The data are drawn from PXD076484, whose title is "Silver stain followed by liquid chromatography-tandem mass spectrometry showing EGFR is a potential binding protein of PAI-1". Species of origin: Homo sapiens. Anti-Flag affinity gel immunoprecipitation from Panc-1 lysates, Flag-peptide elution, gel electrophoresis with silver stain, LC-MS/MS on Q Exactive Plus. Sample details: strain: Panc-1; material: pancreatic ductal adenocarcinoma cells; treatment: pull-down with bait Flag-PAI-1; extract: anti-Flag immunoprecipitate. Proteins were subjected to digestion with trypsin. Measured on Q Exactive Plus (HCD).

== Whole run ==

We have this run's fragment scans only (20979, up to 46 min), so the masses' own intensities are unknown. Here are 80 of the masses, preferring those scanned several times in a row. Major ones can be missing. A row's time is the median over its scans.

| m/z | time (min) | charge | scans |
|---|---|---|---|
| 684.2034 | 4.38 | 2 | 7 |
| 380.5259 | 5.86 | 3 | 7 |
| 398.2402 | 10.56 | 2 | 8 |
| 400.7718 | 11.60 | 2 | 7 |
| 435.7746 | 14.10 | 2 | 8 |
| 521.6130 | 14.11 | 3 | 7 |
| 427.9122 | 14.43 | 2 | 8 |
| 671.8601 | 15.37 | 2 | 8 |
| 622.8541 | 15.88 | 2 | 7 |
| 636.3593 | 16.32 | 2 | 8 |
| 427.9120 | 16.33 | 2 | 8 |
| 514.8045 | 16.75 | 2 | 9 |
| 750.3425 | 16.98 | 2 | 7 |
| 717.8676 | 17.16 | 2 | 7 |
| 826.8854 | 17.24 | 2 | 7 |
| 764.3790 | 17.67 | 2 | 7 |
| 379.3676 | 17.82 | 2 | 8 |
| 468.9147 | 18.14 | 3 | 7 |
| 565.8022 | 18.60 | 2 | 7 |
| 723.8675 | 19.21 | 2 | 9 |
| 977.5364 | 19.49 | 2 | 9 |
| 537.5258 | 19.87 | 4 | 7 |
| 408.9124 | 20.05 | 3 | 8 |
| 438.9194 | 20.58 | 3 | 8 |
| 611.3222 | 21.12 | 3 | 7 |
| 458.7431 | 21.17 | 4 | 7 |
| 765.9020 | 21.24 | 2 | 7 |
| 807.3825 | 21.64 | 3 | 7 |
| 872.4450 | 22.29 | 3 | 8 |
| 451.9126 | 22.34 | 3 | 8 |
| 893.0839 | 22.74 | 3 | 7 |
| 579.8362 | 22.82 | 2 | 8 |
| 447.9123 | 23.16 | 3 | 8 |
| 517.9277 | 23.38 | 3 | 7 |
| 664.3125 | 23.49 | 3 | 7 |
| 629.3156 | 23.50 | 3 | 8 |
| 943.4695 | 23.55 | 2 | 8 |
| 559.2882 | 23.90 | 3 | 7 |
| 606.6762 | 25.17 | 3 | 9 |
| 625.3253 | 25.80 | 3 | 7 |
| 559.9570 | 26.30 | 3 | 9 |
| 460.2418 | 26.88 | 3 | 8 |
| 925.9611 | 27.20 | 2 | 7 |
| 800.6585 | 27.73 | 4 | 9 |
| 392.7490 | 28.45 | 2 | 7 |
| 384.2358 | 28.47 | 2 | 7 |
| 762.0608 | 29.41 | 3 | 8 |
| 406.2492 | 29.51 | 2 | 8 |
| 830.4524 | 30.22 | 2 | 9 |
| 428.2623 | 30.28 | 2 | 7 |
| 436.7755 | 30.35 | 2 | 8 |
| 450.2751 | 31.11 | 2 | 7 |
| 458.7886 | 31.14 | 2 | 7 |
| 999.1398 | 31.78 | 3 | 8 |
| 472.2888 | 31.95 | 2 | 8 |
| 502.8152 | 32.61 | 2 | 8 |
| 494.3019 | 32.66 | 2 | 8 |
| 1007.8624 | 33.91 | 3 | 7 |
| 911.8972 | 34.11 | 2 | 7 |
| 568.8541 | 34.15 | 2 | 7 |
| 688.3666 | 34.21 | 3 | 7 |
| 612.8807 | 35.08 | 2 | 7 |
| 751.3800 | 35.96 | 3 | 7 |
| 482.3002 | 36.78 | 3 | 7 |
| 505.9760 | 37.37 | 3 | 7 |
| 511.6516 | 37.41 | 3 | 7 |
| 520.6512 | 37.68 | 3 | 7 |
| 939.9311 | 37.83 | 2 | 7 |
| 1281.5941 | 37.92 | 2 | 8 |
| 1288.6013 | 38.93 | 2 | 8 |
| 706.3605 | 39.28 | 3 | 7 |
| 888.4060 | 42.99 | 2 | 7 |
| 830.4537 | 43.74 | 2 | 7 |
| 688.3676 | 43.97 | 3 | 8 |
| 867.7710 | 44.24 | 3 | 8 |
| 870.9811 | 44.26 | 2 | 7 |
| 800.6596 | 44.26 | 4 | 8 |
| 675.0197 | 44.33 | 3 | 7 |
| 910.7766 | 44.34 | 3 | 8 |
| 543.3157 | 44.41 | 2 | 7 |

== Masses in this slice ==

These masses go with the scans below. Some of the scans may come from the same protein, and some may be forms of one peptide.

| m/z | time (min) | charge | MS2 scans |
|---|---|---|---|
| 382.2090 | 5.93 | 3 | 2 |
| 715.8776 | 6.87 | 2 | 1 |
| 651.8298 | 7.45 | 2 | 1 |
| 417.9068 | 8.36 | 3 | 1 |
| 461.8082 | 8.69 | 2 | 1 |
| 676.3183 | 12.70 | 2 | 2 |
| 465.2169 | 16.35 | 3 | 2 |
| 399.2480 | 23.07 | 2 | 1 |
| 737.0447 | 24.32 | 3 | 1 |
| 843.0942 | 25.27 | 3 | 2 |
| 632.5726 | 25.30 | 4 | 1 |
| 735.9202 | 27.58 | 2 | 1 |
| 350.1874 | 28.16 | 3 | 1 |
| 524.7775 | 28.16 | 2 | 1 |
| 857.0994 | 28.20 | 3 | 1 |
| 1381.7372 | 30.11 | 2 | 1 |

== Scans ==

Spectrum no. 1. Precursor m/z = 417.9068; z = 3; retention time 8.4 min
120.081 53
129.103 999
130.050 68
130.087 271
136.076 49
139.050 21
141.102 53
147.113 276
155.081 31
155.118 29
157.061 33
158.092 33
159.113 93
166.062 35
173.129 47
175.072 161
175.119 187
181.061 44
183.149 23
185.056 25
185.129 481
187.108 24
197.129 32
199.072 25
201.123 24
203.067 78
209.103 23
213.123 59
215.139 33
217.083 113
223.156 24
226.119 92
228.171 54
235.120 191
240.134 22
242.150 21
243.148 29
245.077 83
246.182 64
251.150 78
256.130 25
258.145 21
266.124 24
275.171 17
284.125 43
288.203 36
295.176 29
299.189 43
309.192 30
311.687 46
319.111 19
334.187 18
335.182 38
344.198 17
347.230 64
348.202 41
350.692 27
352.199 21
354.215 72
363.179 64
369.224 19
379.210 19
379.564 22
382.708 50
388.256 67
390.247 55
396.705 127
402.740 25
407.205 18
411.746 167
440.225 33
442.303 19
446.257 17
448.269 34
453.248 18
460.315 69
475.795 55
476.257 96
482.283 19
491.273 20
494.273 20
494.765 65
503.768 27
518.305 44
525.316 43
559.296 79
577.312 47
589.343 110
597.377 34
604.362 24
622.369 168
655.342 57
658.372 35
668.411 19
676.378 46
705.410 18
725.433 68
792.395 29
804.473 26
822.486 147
Candidates, best first: {"DSVKPGAHLTVK": 0.99}
Identified fragments: y1 147.113 | y2 246.182 | y3 347.230 | y4 460.315 | y5 597.377 | y5(2+) 299.189 | y6 668.411 | y7 725.433 | y8 822.486 | y8(2+) 411.746 | y9(2+) 475.795 | y11(3+) 379.564 | b2 203.067 | b7 655.342 | b8 792.395 | b8(2+) 396.705 | b9(2+) 453.248 | b10(2+) 503.768 | y1-18 129.103 | y1-17 130.087 | y2-18 228.171 | y4-18 442.303 | y7-18(2+) 354.215 | y8-18 804.473 | y8-18(2+) 402.740 | b2-18 185.056 | b3-18 284.125 | b10-18(2+) 494.765 | a2 175.072 | int(PGA) 226.119 | int(GAH) 266.124 | int(HLT-18) 334.187 | int(HLT) 352.199 | int(PGAH) 363.179 | int(GAHL) 379.210 | int(PGAHLT) 577.312

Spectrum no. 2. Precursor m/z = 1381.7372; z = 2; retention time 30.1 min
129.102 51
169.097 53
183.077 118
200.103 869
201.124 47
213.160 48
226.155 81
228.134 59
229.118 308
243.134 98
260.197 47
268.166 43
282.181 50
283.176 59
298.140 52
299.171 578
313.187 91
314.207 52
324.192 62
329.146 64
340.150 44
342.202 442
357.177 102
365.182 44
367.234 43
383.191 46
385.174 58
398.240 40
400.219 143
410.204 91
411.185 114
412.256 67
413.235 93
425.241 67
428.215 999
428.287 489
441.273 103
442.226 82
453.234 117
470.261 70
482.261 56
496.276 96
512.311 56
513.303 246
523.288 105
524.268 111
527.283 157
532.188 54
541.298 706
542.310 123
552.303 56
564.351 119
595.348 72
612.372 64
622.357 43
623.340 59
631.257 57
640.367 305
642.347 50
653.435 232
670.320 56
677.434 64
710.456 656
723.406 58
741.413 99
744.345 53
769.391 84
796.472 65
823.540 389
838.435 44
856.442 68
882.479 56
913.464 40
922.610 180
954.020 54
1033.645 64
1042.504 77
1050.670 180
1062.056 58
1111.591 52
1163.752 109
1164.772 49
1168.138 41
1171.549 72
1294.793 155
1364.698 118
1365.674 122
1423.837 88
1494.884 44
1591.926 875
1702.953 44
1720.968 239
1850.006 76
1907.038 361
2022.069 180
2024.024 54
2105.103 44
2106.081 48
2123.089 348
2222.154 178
Candidates, best first: {"AQVEIVTDGEEPAEMIQVLGPKPALK": 0.99}
Identified fragments: y2 260.197 | y4 428.287 | y6 653.435 | y7 710.456 | y8 823.540 | y9 922.610 | y10 1050.670 | y11 1163.752 | y12 1294.793 | y13 1423.837 | y14 1494.884 | y15 1591.926 | y15(2+) 796.472 | y16 1720.968 | y17 1850.006 | y18 1907.038 | y18(2+) 954.020 | y19 2022.069 | y20 2123.089 | y20(2+) 1062.056 | y21(2+) 1111.591 | y22(2+) 1168.138 | b2 200.103 | b3 299.171 | b4 428.215 | b5 541.298 | b6 640.367 | b7 741.413 | b8 856.442 | b9 913.464 | b10 1042.504 | b11 1171.549 | y1-18 129.102 | y3-17 314.207 | y10-17 1033.645 | y16-18 1702.953 | y20-18 2105.103 | y20-17 2106.081 | b2-17 183.077 | b4-18 410.204 | b4-17 411.185 | b5-18 523.288 | b5-17 524.268 | b6-18 622.357 | b6-17 623.340 | b7-18 723.406 | b8-18 838.435 | a4 400.219 | a5 513.303 | a6 612.372 | int(PA) 169.097 | int(VT) 201.124 | int(IV) 213.160 | int(PK) 226.155 | int(QV) 228.134 | int(VE) 229.118 | int(EI) 243.134 | int(LGP) 268.166 | int(PAL) 282.181 | int(GPK) 283.176 | int(EPA) 298.140 | int(VEI-18) 324.192 | int(VEI) 342.202 | int(QVE) 357.177 | int(VLGP) 367.234 | int(QVLG) 398.240 | int(VEIV) 441.273 | int(QVEI) 470.261 | int(PAEMIQ) 670.320

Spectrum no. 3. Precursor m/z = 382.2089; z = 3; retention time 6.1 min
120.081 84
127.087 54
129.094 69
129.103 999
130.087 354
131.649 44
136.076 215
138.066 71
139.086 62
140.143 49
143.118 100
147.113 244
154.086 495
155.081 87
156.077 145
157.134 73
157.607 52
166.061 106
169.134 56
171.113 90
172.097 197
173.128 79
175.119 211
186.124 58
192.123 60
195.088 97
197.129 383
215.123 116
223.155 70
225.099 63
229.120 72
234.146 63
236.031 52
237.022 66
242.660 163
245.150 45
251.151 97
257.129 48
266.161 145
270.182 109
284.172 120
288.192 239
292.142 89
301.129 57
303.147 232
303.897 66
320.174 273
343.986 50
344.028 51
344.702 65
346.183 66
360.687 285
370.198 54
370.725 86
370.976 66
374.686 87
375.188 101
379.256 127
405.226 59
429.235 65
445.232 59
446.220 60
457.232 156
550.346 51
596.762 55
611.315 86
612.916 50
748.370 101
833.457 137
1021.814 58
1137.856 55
Candidates, best first: {"YRHPGHIHK": 0.99}
Identified fragments: y1 147.113 | y2 284.172 | y6(2+) 344.702 | b2 320.174 | b3 457.232 | b3(2+) 229.120 | b5 611.315 | b6 748.370 | b6(2+) 374.686 | y1-18 129.103 | y1-17 130.087 | y2-18 266.161 | b2-17 303.147 | a3 429.235 | int(HPG) 292.142 | int(PGHI) 405.226 | int(GHIH) 445.232 | imm. Y 136.076

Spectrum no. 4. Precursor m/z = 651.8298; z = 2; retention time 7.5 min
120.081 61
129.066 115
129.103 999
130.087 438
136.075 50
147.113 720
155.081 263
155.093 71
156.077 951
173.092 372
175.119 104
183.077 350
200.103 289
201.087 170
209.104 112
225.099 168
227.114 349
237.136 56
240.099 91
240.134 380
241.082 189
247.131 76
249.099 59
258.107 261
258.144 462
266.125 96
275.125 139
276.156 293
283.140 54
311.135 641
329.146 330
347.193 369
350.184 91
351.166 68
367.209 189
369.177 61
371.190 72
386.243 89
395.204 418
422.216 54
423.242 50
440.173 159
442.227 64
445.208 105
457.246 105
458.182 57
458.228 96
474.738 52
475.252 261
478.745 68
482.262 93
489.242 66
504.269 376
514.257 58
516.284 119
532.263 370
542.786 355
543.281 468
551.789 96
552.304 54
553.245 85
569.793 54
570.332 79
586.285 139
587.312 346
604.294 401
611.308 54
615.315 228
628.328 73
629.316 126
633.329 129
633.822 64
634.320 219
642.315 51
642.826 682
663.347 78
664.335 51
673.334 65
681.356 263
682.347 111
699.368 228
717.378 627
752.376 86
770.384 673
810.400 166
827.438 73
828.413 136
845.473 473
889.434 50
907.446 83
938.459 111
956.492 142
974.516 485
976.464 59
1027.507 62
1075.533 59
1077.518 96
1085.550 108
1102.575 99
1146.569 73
Candidates, best first: {"EAQEKLEQAEK": 0.99}
Identified fragments: y1 147.113 | y2 276.156 | y3 347.193 | y4 475.252 | y5 604.294 | y6 717.378 | y7 845.473 | y7(2+) 423.242 | y8 974.516 | y9 1102.575 | y9(2+) 551.789 | y10(2+) 587.312 | b2 201.087 | b3 329.146 | b5 586.285 | b6 699.368 | b6(2+) 350.184 | b7 828.413 | b9 1027.507 | b9(2+) 514.257 | y1-18 129.103 | y1-17 130.087 | y2-18 258.144 | y4-18 457.246 | y4-17 458.228 | y9-17 1085.550 | y9-18(2+) 542.786 | y9-17(2+) 543.281 | b2-18 183.077 | b3-18 311.135 | b4-18 440.173 | b6-18 681.356 | b6-17 682.347 | b7-18 810.400 | b8-18 938.459 | a2 173.092 | precursor-18(2+) 642.826 | int(AQ) 200.103 | int(QE-18) 240.099 | int(QE) 258.107 | int(LEQ) 371.190 | int(LEQA) 442.227

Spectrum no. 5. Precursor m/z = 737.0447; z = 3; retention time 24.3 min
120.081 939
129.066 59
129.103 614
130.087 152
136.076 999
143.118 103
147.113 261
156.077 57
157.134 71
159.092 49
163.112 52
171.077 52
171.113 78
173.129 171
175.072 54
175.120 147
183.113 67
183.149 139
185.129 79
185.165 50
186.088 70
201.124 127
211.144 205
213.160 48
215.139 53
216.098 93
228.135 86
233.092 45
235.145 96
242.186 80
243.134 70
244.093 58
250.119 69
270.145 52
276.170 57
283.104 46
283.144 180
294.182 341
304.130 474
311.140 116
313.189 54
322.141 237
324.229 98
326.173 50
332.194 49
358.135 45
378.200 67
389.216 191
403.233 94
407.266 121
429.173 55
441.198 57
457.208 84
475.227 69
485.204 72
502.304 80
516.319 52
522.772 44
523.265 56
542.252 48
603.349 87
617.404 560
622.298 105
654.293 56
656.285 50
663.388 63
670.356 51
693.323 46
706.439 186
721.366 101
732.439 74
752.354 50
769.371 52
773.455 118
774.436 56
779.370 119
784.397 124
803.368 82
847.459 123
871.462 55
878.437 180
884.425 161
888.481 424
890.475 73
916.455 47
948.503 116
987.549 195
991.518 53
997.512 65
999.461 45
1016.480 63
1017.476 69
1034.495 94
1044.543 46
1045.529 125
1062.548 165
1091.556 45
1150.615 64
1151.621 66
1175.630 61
Candidates, best first: {"LKNDQANYSLNTDDPLIFK": 0.99}
Identified fragments: y1 147.113 | y2 294.182 | y3 407.266 | y5 617.404 | y7 847.459 | y8 948.503 | y9 1062.548 | y10 1175.630 | b2 242.186 | b6 670.356 | b7 784.397 | b9 1034.495 | y1-18 129.103 | y1-17 130.087 | y2-18 276.170 | y9-18 1044.543 | y9-17 1045.529 | y9-18(2+) 522.772 | y9-17(2+) 523.265 | b9-18 1016.480 | b9-17 1017.476 | int(PLI) 324.229 | int(DPL) 326.173 | int(NDQ) 358.135 | int(NDQA) 429.173 | int(DDPL) 441.198 | imm. F 120.081 | imm. Y 136.076
Likely also present: LGEHNIDVLEGNEQFINAAK, charge 3, m/z 737.71; its peaks: b2 171.113 | y4 403.233 | y6 663.388 | b7 779.370 | b8 878.437 | b9 991.518 | y10 1091.556

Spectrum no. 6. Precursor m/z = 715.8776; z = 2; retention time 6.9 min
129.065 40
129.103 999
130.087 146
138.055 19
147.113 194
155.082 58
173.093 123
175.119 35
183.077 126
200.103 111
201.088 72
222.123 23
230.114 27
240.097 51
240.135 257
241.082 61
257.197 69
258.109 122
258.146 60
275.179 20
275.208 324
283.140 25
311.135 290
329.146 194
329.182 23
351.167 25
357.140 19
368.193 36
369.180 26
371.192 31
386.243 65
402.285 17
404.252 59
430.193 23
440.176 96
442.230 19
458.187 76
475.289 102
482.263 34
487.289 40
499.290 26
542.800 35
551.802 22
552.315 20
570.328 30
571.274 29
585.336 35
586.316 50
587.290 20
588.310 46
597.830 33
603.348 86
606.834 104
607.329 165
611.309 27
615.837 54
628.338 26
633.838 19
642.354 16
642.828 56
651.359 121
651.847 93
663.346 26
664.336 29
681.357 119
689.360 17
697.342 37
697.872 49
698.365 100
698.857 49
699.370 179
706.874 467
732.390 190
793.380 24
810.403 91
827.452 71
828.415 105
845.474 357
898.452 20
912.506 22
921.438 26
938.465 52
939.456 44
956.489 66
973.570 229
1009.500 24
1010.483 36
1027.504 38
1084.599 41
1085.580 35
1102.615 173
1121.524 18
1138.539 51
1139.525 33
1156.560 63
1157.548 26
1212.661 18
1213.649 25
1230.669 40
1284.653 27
Relative to scan 4, this peptide measures about 128.10 Da heavier. Shared peaks include scan 4's b2, b3, b6, b7, b9 and y1. Moved by the same mass: scan 4's y2 to 404.252 (y3 here), y3 to 475.289 (y4 here), y4 to 603.348 (y5 here), y5 to 732.390 (y6 here), y6 to 845.474 (y7 here).
Candidates, best first: {"EAQEKLEQAEKK": 0.99}
Identified fragments: y1 147.113 | y2 275.208 | y3 404.252 | y4 475.289 | y5 603.348 | y6 732.390 | y7 845.474 | y8 973.570 | y8(2+) 487.289 | y9 1102.615 | y10 1230.669 | y10(2+) 615.837 | y11(2+) 651.359 | b2 201.088 | b3 329.146 | b4 458.187 | b6 699.370 | b7 828.415 | b9 1027.504 | b10 1156.560 | b11 1284.653 | b11(2+) 642.828 | y1-18 129.103 | y1-17 130.087 | y2-18 257.197 | y3-18 386.243 | y5-18 585.336 | y5-17 586.316 | y9-18 1084.599 | y9-17 1085.580 | y9-18(2+) 542.800 | y10-18 1212.661 | y10-17 1213.649 | y10-18(2+) 606.834 | y10-17(2+) 607.329 | y11-18(2+) 642.354 | b2-18 183.077 | b3-18 311.135 | b4-18 440.176 | b6-18 681.357 | b7-18 810.403 | b8-18 938.465 | b9-18 1009.500 | b9-17 1010.483 | b10-18 1138.539 | b10-17 1139.525 | a2 173.093 | a4 430.193 | precursor-18(2+) 706.874 | int(AQ) 200.103 | int(QE-28) 230.114 | int(QE-18) 240.097 | int(EK-18) 240.135 | int(QE) 258.109 | int(EK) 258.146 | int(AEK) 329.182 | int(LEQ) 371.192 | int(LEQA) 442.230 | int(QEKL) 499.290

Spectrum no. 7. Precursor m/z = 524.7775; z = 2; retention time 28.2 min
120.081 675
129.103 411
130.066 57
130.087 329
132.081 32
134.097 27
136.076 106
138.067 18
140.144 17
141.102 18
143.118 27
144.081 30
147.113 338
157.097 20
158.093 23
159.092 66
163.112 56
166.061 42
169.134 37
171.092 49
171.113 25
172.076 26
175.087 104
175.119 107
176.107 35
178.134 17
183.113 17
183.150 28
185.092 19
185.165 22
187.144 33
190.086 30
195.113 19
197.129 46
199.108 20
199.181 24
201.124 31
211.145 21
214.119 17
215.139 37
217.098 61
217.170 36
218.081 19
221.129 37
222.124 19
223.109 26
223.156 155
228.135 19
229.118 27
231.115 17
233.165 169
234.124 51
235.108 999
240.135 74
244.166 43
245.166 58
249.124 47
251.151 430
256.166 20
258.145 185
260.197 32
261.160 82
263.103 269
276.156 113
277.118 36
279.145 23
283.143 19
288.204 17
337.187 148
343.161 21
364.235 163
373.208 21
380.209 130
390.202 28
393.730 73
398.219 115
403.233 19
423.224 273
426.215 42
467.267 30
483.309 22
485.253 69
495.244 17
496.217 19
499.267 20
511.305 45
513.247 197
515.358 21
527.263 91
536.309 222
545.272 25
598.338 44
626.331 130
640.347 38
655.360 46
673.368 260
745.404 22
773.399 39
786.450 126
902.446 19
Candidates, best first: {"DFLHLFEK": 0.99}
Identified fragments: y1 147.113 | y2 276.156 | y3 423.224 | y4 536.309 | y5 673.368 | y5(2+) 337.187 | y6 786.450 | y6(2+) 393.730 | y7(2+) 467.267 | b2 263.103 | b4 513.247 | b5 626.331 | b6 773.399 | b7 902.446 | y1-18 129.103 | y1-17 130.087 | y2-18 258.145 | y5-18 655.360 | a2 235.108 | a4 485.253 | a5 598.338 | a6 745.404 | int(LH-28) 223.156 | int(FL-28) 233.165 | int(FE-28) 249.124 | int(LH) 251.151 | int(FL) 261.160 | int(FE) 277.118 | int(LHL) 364.235 | int(LFE) 390.202 | int(FLH) 398.219 | int(FLHL) 511.305 | int(HLFE) 527.263 | imm. F 120.081

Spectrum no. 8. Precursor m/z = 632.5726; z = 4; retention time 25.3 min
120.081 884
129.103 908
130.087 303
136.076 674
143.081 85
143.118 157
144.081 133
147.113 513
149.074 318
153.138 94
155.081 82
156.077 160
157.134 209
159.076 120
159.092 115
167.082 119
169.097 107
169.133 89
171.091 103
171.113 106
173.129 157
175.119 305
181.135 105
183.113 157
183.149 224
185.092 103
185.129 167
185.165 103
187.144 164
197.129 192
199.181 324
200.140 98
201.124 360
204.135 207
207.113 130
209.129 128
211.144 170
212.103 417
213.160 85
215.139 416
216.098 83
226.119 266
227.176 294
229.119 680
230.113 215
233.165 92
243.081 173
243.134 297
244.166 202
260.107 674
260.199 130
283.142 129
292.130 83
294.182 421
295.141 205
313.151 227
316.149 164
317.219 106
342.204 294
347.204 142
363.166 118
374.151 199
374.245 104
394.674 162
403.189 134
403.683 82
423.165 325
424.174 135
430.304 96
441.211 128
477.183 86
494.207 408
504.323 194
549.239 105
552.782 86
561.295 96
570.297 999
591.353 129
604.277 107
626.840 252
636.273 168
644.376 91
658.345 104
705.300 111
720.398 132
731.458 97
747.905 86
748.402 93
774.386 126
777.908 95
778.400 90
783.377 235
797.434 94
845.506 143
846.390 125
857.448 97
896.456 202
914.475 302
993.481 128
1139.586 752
Candidates, best first: {"MQYAPNTQVEILPQGHESPIFK": 0.99}
Identified fragments: y1 147.113 | y2 294.182 | y3(2+) 204.135 | y4 504.323 | y5 591.353 | y6 720.398 | y7 857.448 | y8 914.475 | y10 1139.586 | y10(2+) 570.297 | y11(2+) 626.840 | y13(2+) 747.905 | y14(2+) 797.434 | b2 260.107 | b3 423.165 | b4 494.207 | b6 705.300 | y1-18 129.103 | y1-17 130.087 | y8-18 896.456 | y10-18(2+) 561.295 | b2-17 243.081 | b4-17 477.183 | int(APN) 283.142 | int(PNT-18) 295.141 | int(PNT) 313.151 | int(VEI) 342.204 | int(QYA) 363.166 | int(PNTQ) 441.211 | int(PQGHE) 549.239 | int(PQGHES) 636.273 | imm. F 120.081 | imm. Y 136.076 | y13(2+) M+1 748.402

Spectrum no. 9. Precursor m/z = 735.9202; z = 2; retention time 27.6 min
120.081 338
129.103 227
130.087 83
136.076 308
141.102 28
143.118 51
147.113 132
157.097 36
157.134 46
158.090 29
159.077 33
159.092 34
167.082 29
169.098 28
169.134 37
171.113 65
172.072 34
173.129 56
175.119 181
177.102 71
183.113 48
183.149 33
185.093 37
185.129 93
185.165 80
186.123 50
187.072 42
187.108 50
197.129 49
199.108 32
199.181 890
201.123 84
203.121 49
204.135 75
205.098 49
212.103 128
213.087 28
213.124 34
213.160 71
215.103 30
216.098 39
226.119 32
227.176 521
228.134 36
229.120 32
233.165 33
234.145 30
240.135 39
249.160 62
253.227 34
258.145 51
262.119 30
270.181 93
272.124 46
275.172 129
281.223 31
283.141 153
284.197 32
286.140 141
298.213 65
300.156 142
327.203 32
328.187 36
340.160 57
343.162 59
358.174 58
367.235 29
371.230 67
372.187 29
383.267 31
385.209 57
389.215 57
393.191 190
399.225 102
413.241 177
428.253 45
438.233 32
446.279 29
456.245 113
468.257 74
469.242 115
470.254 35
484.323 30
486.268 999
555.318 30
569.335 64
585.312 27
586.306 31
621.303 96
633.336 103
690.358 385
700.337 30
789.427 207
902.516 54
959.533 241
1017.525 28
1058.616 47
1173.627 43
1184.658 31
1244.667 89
Candidates, best first: {"LIADVGLVGFPNAGK": 0.99}
Identified fragments: y1 147.113 | y2 204.135 | y3 275.172 | y4 389.215 | y5 486.268 | y6 633.336 | y7 690.358 | y8 789.427 | y9 902.516 | y10 959.533 | y12 1173.627 | y13 1244.667 | b2 227.176 | b3 298.213 | b4 413.241 | b6 569.335 | y1-18 129.103 | y1-17 130.087 | y2-18 186.123 | y2-17 187.108 | y3-17 258.145 | y4-17 372.187 | y5-17 469.242 | a2 199.181 | int(GL-28) 143.118 | int(VG) 157.097 | int(IA-28) 157.134 | int(AD-28) 159.077 | int(GL) 171.113 | int(GF-28) 177.102 | int(IA) 185.129 | int(LV-28) 185.165 | int(AD) 187.072 | int(GF) 205.098 | int(PN) 212.103 | int(LV) 213.160 | int(DV) 215.103 | int(VGL) 270.181 | int(DVG) 272.124 | int(PNA) 283.141 | int(ADV) 286.140 | int(IAD) 300.156 | int(GLVG) 327.203 | int(PNAG) 340.160 | int(ADVG) 343.162 | int(DVGL) 385.209 | int(IADV) 399.225 | imm. F 120.081

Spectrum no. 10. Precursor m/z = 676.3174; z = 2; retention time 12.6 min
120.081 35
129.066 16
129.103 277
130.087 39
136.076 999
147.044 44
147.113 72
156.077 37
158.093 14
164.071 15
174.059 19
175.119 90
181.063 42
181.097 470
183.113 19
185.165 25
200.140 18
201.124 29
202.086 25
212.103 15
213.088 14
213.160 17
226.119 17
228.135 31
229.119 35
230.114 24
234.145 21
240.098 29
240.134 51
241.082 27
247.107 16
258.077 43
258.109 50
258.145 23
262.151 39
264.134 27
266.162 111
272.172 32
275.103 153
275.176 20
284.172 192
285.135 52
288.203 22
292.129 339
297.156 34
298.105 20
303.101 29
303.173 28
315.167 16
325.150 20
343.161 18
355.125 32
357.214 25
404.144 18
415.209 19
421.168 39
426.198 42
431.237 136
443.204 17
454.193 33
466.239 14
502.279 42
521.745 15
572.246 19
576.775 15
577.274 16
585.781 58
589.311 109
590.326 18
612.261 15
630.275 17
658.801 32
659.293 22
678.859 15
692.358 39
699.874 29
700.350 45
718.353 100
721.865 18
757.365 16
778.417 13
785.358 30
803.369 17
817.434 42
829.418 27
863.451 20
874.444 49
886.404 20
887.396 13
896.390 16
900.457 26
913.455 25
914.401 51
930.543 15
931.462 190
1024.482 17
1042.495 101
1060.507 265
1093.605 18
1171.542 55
Candidates, best first: {"YQEGGVESAFHK": 0.99}
Identified fragments: y1 147.113 | y2 284.172 | y3 431.237 | y4 502.279 | y5 589.311 | y6 718.353 | y8 874.444 | y9 931.462 | y9(2+) 466.239 | y10 1060.507 | b2 292.129 | b3 421.168 | y1-18 129.103 | y1-17 130.087 | y2-18 266.162 | y6-18 700.350 | y9-18 913.455 | y10-18 1042.495 | y10-18(2+) 521.745 | y11-17 1171.542 | y11-18(2+) 585.781 | b2-17 275.103 | b3-17 404.144 | a2 264.134 | int(VE-28) 201.124 | int(VE) 229.119 | int(QE-28) 230.114 | int(QE-18) 240.098 | int(QE) 258.109 | int(FH) 285.135 | int(EGGV) 343.161 | int(SAFH) 443.204 | imm. F 120.081 | imm. Y 136.076

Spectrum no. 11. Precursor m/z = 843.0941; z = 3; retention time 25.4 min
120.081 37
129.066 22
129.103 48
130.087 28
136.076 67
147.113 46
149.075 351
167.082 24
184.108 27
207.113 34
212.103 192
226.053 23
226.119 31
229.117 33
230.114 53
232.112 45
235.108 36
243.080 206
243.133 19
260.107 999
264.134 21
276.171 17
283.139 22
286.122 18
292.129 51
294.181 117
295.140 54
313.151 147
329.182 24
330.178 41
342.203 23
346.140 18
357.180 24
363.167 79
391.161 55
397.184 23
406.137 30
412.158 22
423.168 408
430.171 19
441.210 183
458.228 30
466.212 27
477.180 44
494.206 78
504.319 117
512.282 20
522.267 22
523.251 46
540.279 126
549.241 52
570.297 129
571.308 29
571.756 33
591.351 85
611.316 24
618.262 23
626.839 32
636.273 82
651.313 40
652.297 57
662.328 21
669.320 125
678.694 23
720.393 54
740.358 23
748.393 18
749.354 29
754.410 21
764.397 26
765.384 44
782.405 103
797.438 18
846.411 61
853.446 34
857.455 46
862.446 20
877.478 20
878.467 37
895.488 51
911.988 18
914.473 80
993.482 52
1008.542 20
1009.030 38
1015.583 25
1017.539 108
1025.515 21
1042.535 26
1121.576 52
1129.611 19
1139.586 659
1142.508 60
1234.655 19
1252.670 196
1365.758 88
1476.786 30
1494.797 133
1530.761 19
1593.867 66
The same neutral mass as scan 8, at another charge and at about the same time. The peaks in common include scan 8's y5, y6, y7, y8, y10, y10(2+), y11(2+) and y14(2+).
Candidates, best first: {"MQYAPNTQVEILPQGHESPIFK": 0.99}
Identified fragments: y1 147.113 | y2 294.181 | y4 504.319 | y5 591.351 | y6 720.393 | y7 857.455 | y8 914.473 | y9 1042.535 | y10 1139.586 | y10(2+) 570.297 | y11 1252.670 | y11(2+) 626.839 | y12 1365.758 | y13 1494.797 | y14 1593.867 | y14(2+) 797.438 | y16(2+) 911.988 | y18(2+) 1017.539 | b2 260.107 | b3 423.168 | b4 494.206 | y1-18 129.103 | y1-17 130.087 | y2-18 276.171 | y9-17 1025.515 | y10-18 1121.576 | y11-18 1234.655 | y13-18 1476.786 | y18-18(2+) 1008.542 | y18-17(2+) 1009.030 | b2-17 243.080 | b4-17 477.180 | a2 232.112 | a4 466.212 | int(PN-28) 184.108 | int(YA-28) 207.113 | int(PN) 212.103 | int(PQ) 226.119 | int(VE) 229.117 | int(TQ) 230.114 | int(YA) 235.108 | int(EI) 243.133 | int(QY-28) 264.134 | int(APN) 283.139 | int(QY) 292.129 | int(PNT-18) 295.140 | int(PNT) 313.151 | int(TQV) 329.182 | int(VEI) 342.203 | int(QVE) 357.180 | int(QYA) 363.167 | int(PNTQ) 441.210 | int(TQVE) 458.228 | int(PNTQV) 540.279 | int(PQGHE) 549.241 | int(PQGHES) 636.273 | int(PNTQVE) 669.320 | imm. F 120.081 | imm. Y 136.076

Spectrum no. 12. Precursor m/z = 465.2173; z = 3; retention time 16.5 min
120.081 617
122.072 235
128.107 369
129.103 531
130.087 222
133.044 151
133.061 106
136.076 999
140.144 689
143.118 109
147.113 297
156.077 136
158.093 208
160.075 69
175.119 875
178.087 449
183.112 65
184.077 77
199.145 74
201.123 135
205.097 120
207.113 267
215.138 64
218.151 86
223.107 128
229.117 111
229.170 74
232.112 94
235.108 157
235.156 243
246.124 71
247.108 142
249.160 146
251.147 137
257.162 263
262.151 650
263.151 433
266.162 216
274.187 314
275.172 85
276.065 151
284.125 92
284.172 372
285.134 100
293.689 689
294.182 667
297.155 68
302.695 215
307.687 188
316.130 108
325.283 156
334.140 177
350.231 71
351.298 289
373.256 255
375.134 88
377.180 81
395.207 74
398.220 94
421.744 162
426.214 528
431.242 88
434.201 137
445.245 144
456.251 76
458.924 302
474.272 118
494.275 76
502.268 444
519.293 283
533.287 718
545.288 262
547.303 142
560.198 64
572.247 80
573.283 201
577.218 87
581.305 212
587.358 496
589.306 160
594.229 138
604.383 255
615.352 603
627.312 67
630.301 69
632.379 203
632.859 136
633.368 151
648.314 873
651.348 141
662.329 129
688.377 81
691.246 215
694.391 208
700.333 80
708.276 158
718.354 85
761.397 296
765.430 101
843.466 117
Against scan 10, this peptide measures about 42.01 Da heavier. Shared peaks include scan 10's y1, y2, y3, y5 and y6. Moved by the same mass: scan 10's b2 to 334.140.
Candidates, best first: {"[Acetyl]-YQEGGVESAFHK": 0.75}
Identified fragments: y1 147.113 | y2 284.172 | y3 431.242 | y5 589.306 | y6 718.354 | b2 334.140 | b5 577.218 | y1-18 129.103 | y1-17 130.087 | y2-18 266.162 | y6-18 700.333 | b2-18 316.130 | b5-17 560.198 | a1 178.087 | imm. F 120.081 | imm. Y 136.076

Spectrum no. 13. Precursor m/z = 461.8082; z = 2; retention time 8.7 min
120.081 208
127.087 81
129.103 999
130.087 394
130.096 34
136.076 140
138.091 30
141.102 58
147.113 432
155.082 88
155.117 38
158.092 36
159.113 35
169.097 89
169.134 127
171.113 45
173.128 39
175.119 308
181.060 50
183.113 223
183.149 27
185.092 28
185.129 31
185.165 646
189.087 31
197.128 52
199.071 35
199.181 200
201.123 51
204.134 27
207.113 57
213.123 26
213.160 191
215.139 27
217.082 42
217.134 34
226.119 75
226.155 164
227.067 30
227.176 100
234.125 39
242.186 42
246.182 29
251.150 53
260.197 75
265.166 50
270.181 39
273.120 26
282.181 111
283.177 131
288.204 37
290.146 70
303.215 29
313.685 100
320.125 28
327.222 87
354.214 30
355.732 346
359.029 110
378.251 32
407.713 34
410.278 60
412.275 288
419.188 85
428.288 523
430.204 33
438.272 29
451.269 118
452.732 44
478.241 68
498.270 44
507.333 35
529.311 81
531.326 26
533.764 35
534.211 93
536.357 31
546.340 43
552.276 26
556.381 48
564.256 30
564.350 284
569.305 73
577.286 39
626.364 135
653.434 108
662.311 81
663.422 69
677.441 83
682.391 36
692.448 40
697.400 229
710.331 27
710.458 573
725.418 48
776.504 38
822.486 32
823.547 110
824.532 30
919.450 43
Relative to scan 2, this peptide measures about 1839.86 Da lighter. Shared peaks include scan 2's y2, y4, y6, y7 and y8.
Candidates, best first: {"VLGPKPALK": 0.99}
Identified fragments: y1 147.113 | y2 260.197 | y4 428.288 | y5 556.381 | y6 653.434 | y6(2+) 327.222 | y7 710.458 | y7(2+) 355.732 | y8 823.547 | y8(2+) 412.275 | b2 213.160 | b3 270.181 | b7 663.422 | b8 776.504 | y1-18 129.103 | y1-17 130.087 | y4-18 410.278 | a2 185.165 | a3 242.186 | int(PAL) 282.181 | int(GPK) 283.177 | int(PKPAL) 507.333

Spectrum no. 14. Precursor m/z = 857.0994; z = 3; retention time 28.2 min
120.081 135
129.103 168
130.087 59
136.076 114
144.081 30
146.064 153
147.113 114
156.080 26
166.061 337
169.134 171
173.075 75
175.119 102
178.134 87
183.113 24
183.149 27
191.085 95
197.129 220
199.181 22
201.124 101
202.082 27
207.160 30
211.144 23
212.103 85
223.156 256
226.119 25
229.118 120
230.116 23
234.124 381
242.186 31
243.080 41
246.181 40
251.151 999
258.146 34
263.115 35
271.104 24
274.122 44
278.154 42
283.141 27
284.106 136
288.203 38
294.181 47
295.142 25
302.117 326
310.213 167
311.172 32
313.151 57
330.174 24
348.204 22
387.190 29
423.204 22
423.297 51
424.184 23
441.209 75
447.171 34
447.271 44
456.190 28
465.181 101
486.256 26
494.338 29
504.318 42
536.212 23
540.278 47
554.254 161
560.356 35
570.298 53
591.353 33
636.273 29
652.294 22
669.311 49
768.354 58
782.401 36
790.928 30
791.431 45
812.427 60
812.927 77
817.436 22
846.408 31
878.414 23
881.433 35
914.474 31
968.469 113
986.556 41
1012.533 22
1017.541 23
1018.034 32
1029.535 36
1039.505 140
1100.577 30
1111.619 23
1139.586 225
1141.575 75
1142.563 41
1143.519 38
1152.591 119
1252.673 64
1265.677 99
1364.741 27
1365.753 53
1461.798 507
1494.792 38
Against scan 8, the neutral mass is about 42.02 Da heavier. Recurring here: scan 8's y1, y2, y4, y5, y8, y10 and y10(2+). Shifted by that mass: scan 8's b2 to 302.117, b3 to 465.181.
Candidates, best first: {"[Delta:H(2)C(2)]-M[Oxidation]QYAPNTQVEILPQGHESPIFK": 0.85}
Identified fragments: y1 147.113 | y2 294.181 | y4 504.318 | y5 591.353 | y8 914.474 | y10 1139.586 | y10(2+) 570.298 | y11 1252.673 | y12 1365.753 | y13 1494.792 | y18(2+) 1017.541 | b2 302.117 | b3 465.181 | y1-18 129.103 | y1-17 130.087 | b2-18 284.106 | b3-18 447.171 | a1 146.064 | a2 274.122 | int(APN) 283.141 | int(PNT-18) 295.142 | int(PNT) 313.151 | int(PNTQ) 441.209 | int(PNTQV) 540.278 | int(PQGHES) 636.273 | imm. F 120.081 | imm. Y 136.076 | y18(2+) M+1 1018.034

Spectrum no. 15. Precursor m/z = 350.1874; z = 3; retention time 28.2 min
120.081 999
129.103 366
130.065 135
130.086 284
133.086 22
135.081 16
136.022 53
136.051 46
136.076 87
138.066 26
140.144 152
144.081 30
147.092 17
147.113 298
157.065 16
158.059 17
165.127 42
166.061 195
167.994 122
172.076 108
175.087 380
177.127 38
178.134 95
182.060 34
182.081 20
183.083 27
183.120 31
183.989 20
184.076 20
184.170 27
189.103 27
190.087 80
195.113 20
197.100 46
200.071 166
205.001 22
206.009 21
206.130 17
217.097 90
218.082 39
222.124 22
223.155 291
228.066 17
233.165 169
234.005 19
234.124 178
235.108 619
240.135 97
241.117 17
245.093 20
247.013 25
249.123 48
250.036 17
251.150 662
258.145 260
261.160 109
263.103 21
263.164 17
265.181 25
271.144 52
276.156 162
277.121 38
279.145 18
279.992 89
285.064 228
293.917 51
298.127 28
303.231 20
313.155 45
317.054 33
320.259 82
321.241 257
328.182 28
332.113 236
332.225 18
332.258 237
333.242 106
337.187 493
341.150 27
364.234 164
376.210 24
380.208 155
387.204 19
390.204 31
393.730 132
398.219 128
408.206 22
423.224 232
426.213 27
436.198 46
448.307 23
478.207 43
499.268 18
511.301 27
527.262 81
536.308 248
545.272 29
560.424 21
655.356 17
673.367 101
The same neutral mass as scan 7, in a different charge state and at about the same time. The peaks in common include scan 7's b2, y1, y2, y3, y4, y5, y5(2+) and y6(2+).
Candidates, best first: {"DFLHLFEK": 0.99}
Identified fragments: y1 147.113 | y2 276.156 | y3 423.224 | y4 536.308 | y5 673.367 | y5(2+) 337.187 | y6(2+) 393.730 | b2 263.103 | b6(2+) 387.204 | y1-18 129.103 | y1-17 130.086 | y2-18 258.145 | y5-18 655.356 | y5-18(2+) 328.182 | b2-18 245.093 | a2 235.108 | int(LHL) 364.234 | int(LFE) 390.204 | int(FLH) 398.219 | int(FLHL) 511.301 | int(HLFE) 527.262 | imm. F 120.081

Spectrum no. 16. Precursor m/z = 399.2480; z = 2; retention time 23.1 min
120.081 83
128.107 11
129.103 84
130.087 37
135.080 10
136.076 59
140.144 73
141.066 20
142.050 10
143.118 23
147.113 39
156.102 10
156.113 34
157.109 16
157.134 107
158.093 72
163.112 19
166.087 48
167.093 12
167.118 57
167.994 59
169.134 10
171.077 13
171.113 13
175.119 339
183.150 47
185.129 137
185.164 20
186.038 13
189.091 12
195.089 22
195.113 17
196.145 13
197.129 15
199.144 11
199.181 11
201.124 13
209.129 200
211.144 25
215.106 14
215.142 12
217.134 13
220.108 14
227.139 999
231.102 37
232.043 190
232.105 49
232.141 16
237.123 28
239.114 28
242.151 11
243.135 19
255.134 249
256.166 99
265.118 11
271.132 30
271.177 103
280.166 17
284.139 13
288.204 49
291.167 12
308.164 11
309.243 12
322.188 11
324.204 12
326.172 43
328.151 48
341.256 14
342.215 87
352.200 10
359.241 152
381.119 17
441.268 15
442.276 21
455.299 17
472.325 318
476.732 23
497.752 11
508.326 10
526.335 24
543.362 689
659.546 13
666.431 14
Candidates, best first: {"[Delta:H(2)C(2)]-DLALAIR": 0.85}
Identified fragments: y1 175.119 | y2 288.204 | y3 359.241 | y4 472.325 | y5 543.362 | b1 142.050 | b2 255.134 | b3 326.172 | y1-18 157.109 | y1-17 158.093 | y2-17 271.177 | y3-17 342.215 | y4-17 455.299 | y5-17 526.335 | b2-18 237.123 | b3-18 308.164 | a2 227.139 | int(LA-28) 157.134 | int(LA) 185.129 | int(ALA) 256.166

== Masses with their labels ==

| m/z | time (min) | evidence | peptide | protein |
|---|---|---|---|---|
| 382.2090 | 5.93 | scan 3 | YRHPGHIHK | MCAT |
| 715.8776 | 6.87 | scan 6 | EAQEKLEQAEKK | TPM2 |
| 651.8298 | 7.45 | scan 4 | EAQEKLEQAEK | TPM2 |
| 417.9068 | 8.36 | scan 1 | DSVKPGAHLTVK | HNRNPA3 |
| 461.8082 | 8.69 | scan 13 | VLGPKPALK | CAPG |
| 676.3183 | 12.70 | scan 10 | YQEGGVESAFHK | CAPG |
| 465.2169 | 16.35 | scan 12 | [Acetyl]-YQEGGVESAFHK (uncertain) | CAPG, if the peptide is right |
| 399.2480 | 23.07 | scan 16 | [Delta:H(2)C(2)]-DLALAIR | CAPG |
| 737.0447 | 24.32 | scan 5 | LKNDQANYSLNTDDPLIFK | ADA |
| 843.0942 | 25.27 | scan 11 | MQYAPNTQVEILPQGHESPIFK | CAPG |
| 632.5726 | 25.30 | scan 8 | MQYAPNTQVEILPQGHESPIFK | CAPG |
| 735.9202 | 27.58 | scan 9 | LIADVGLVGFPNAGK | GTPBP10 |
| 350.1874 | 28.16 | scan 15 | DFLHLFEK | GTPBP10 |
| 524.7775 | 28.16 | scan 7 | DFLHLFEK | GTPBP10 |
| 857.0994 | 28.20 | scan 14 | [Delta:H(2)C(2)]-M[Oxidation]QYAPNTQVEILPQGHESPIFK | CAPG |
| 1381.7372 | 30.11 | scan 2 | AQVEIVTDGEEPAEMIQVLGPKPALK | CAPG |

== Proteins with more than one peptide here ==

- Scans 2, 8, 10, 11, 13, 14 and 16: 5 peptides of Macrophage-capping protein (CAPG, P40121). These scans cover residues 116-127, 192-198, 206-231 and 320-341 of its 348 residues. Scan 12 may belong here too.
- Scans 4 and 6: 2 peptides of Tropomyosin beta chain (TPM2, P07951). These scans cover residues 66-77 of its 284 residues.
- Scans 7, 9 and 15: 2 peptides of GTP-binding protein 10 (GTPBP10, A4D1E9). These scans cover residues 147-161 and 301-308 of its 387 residues.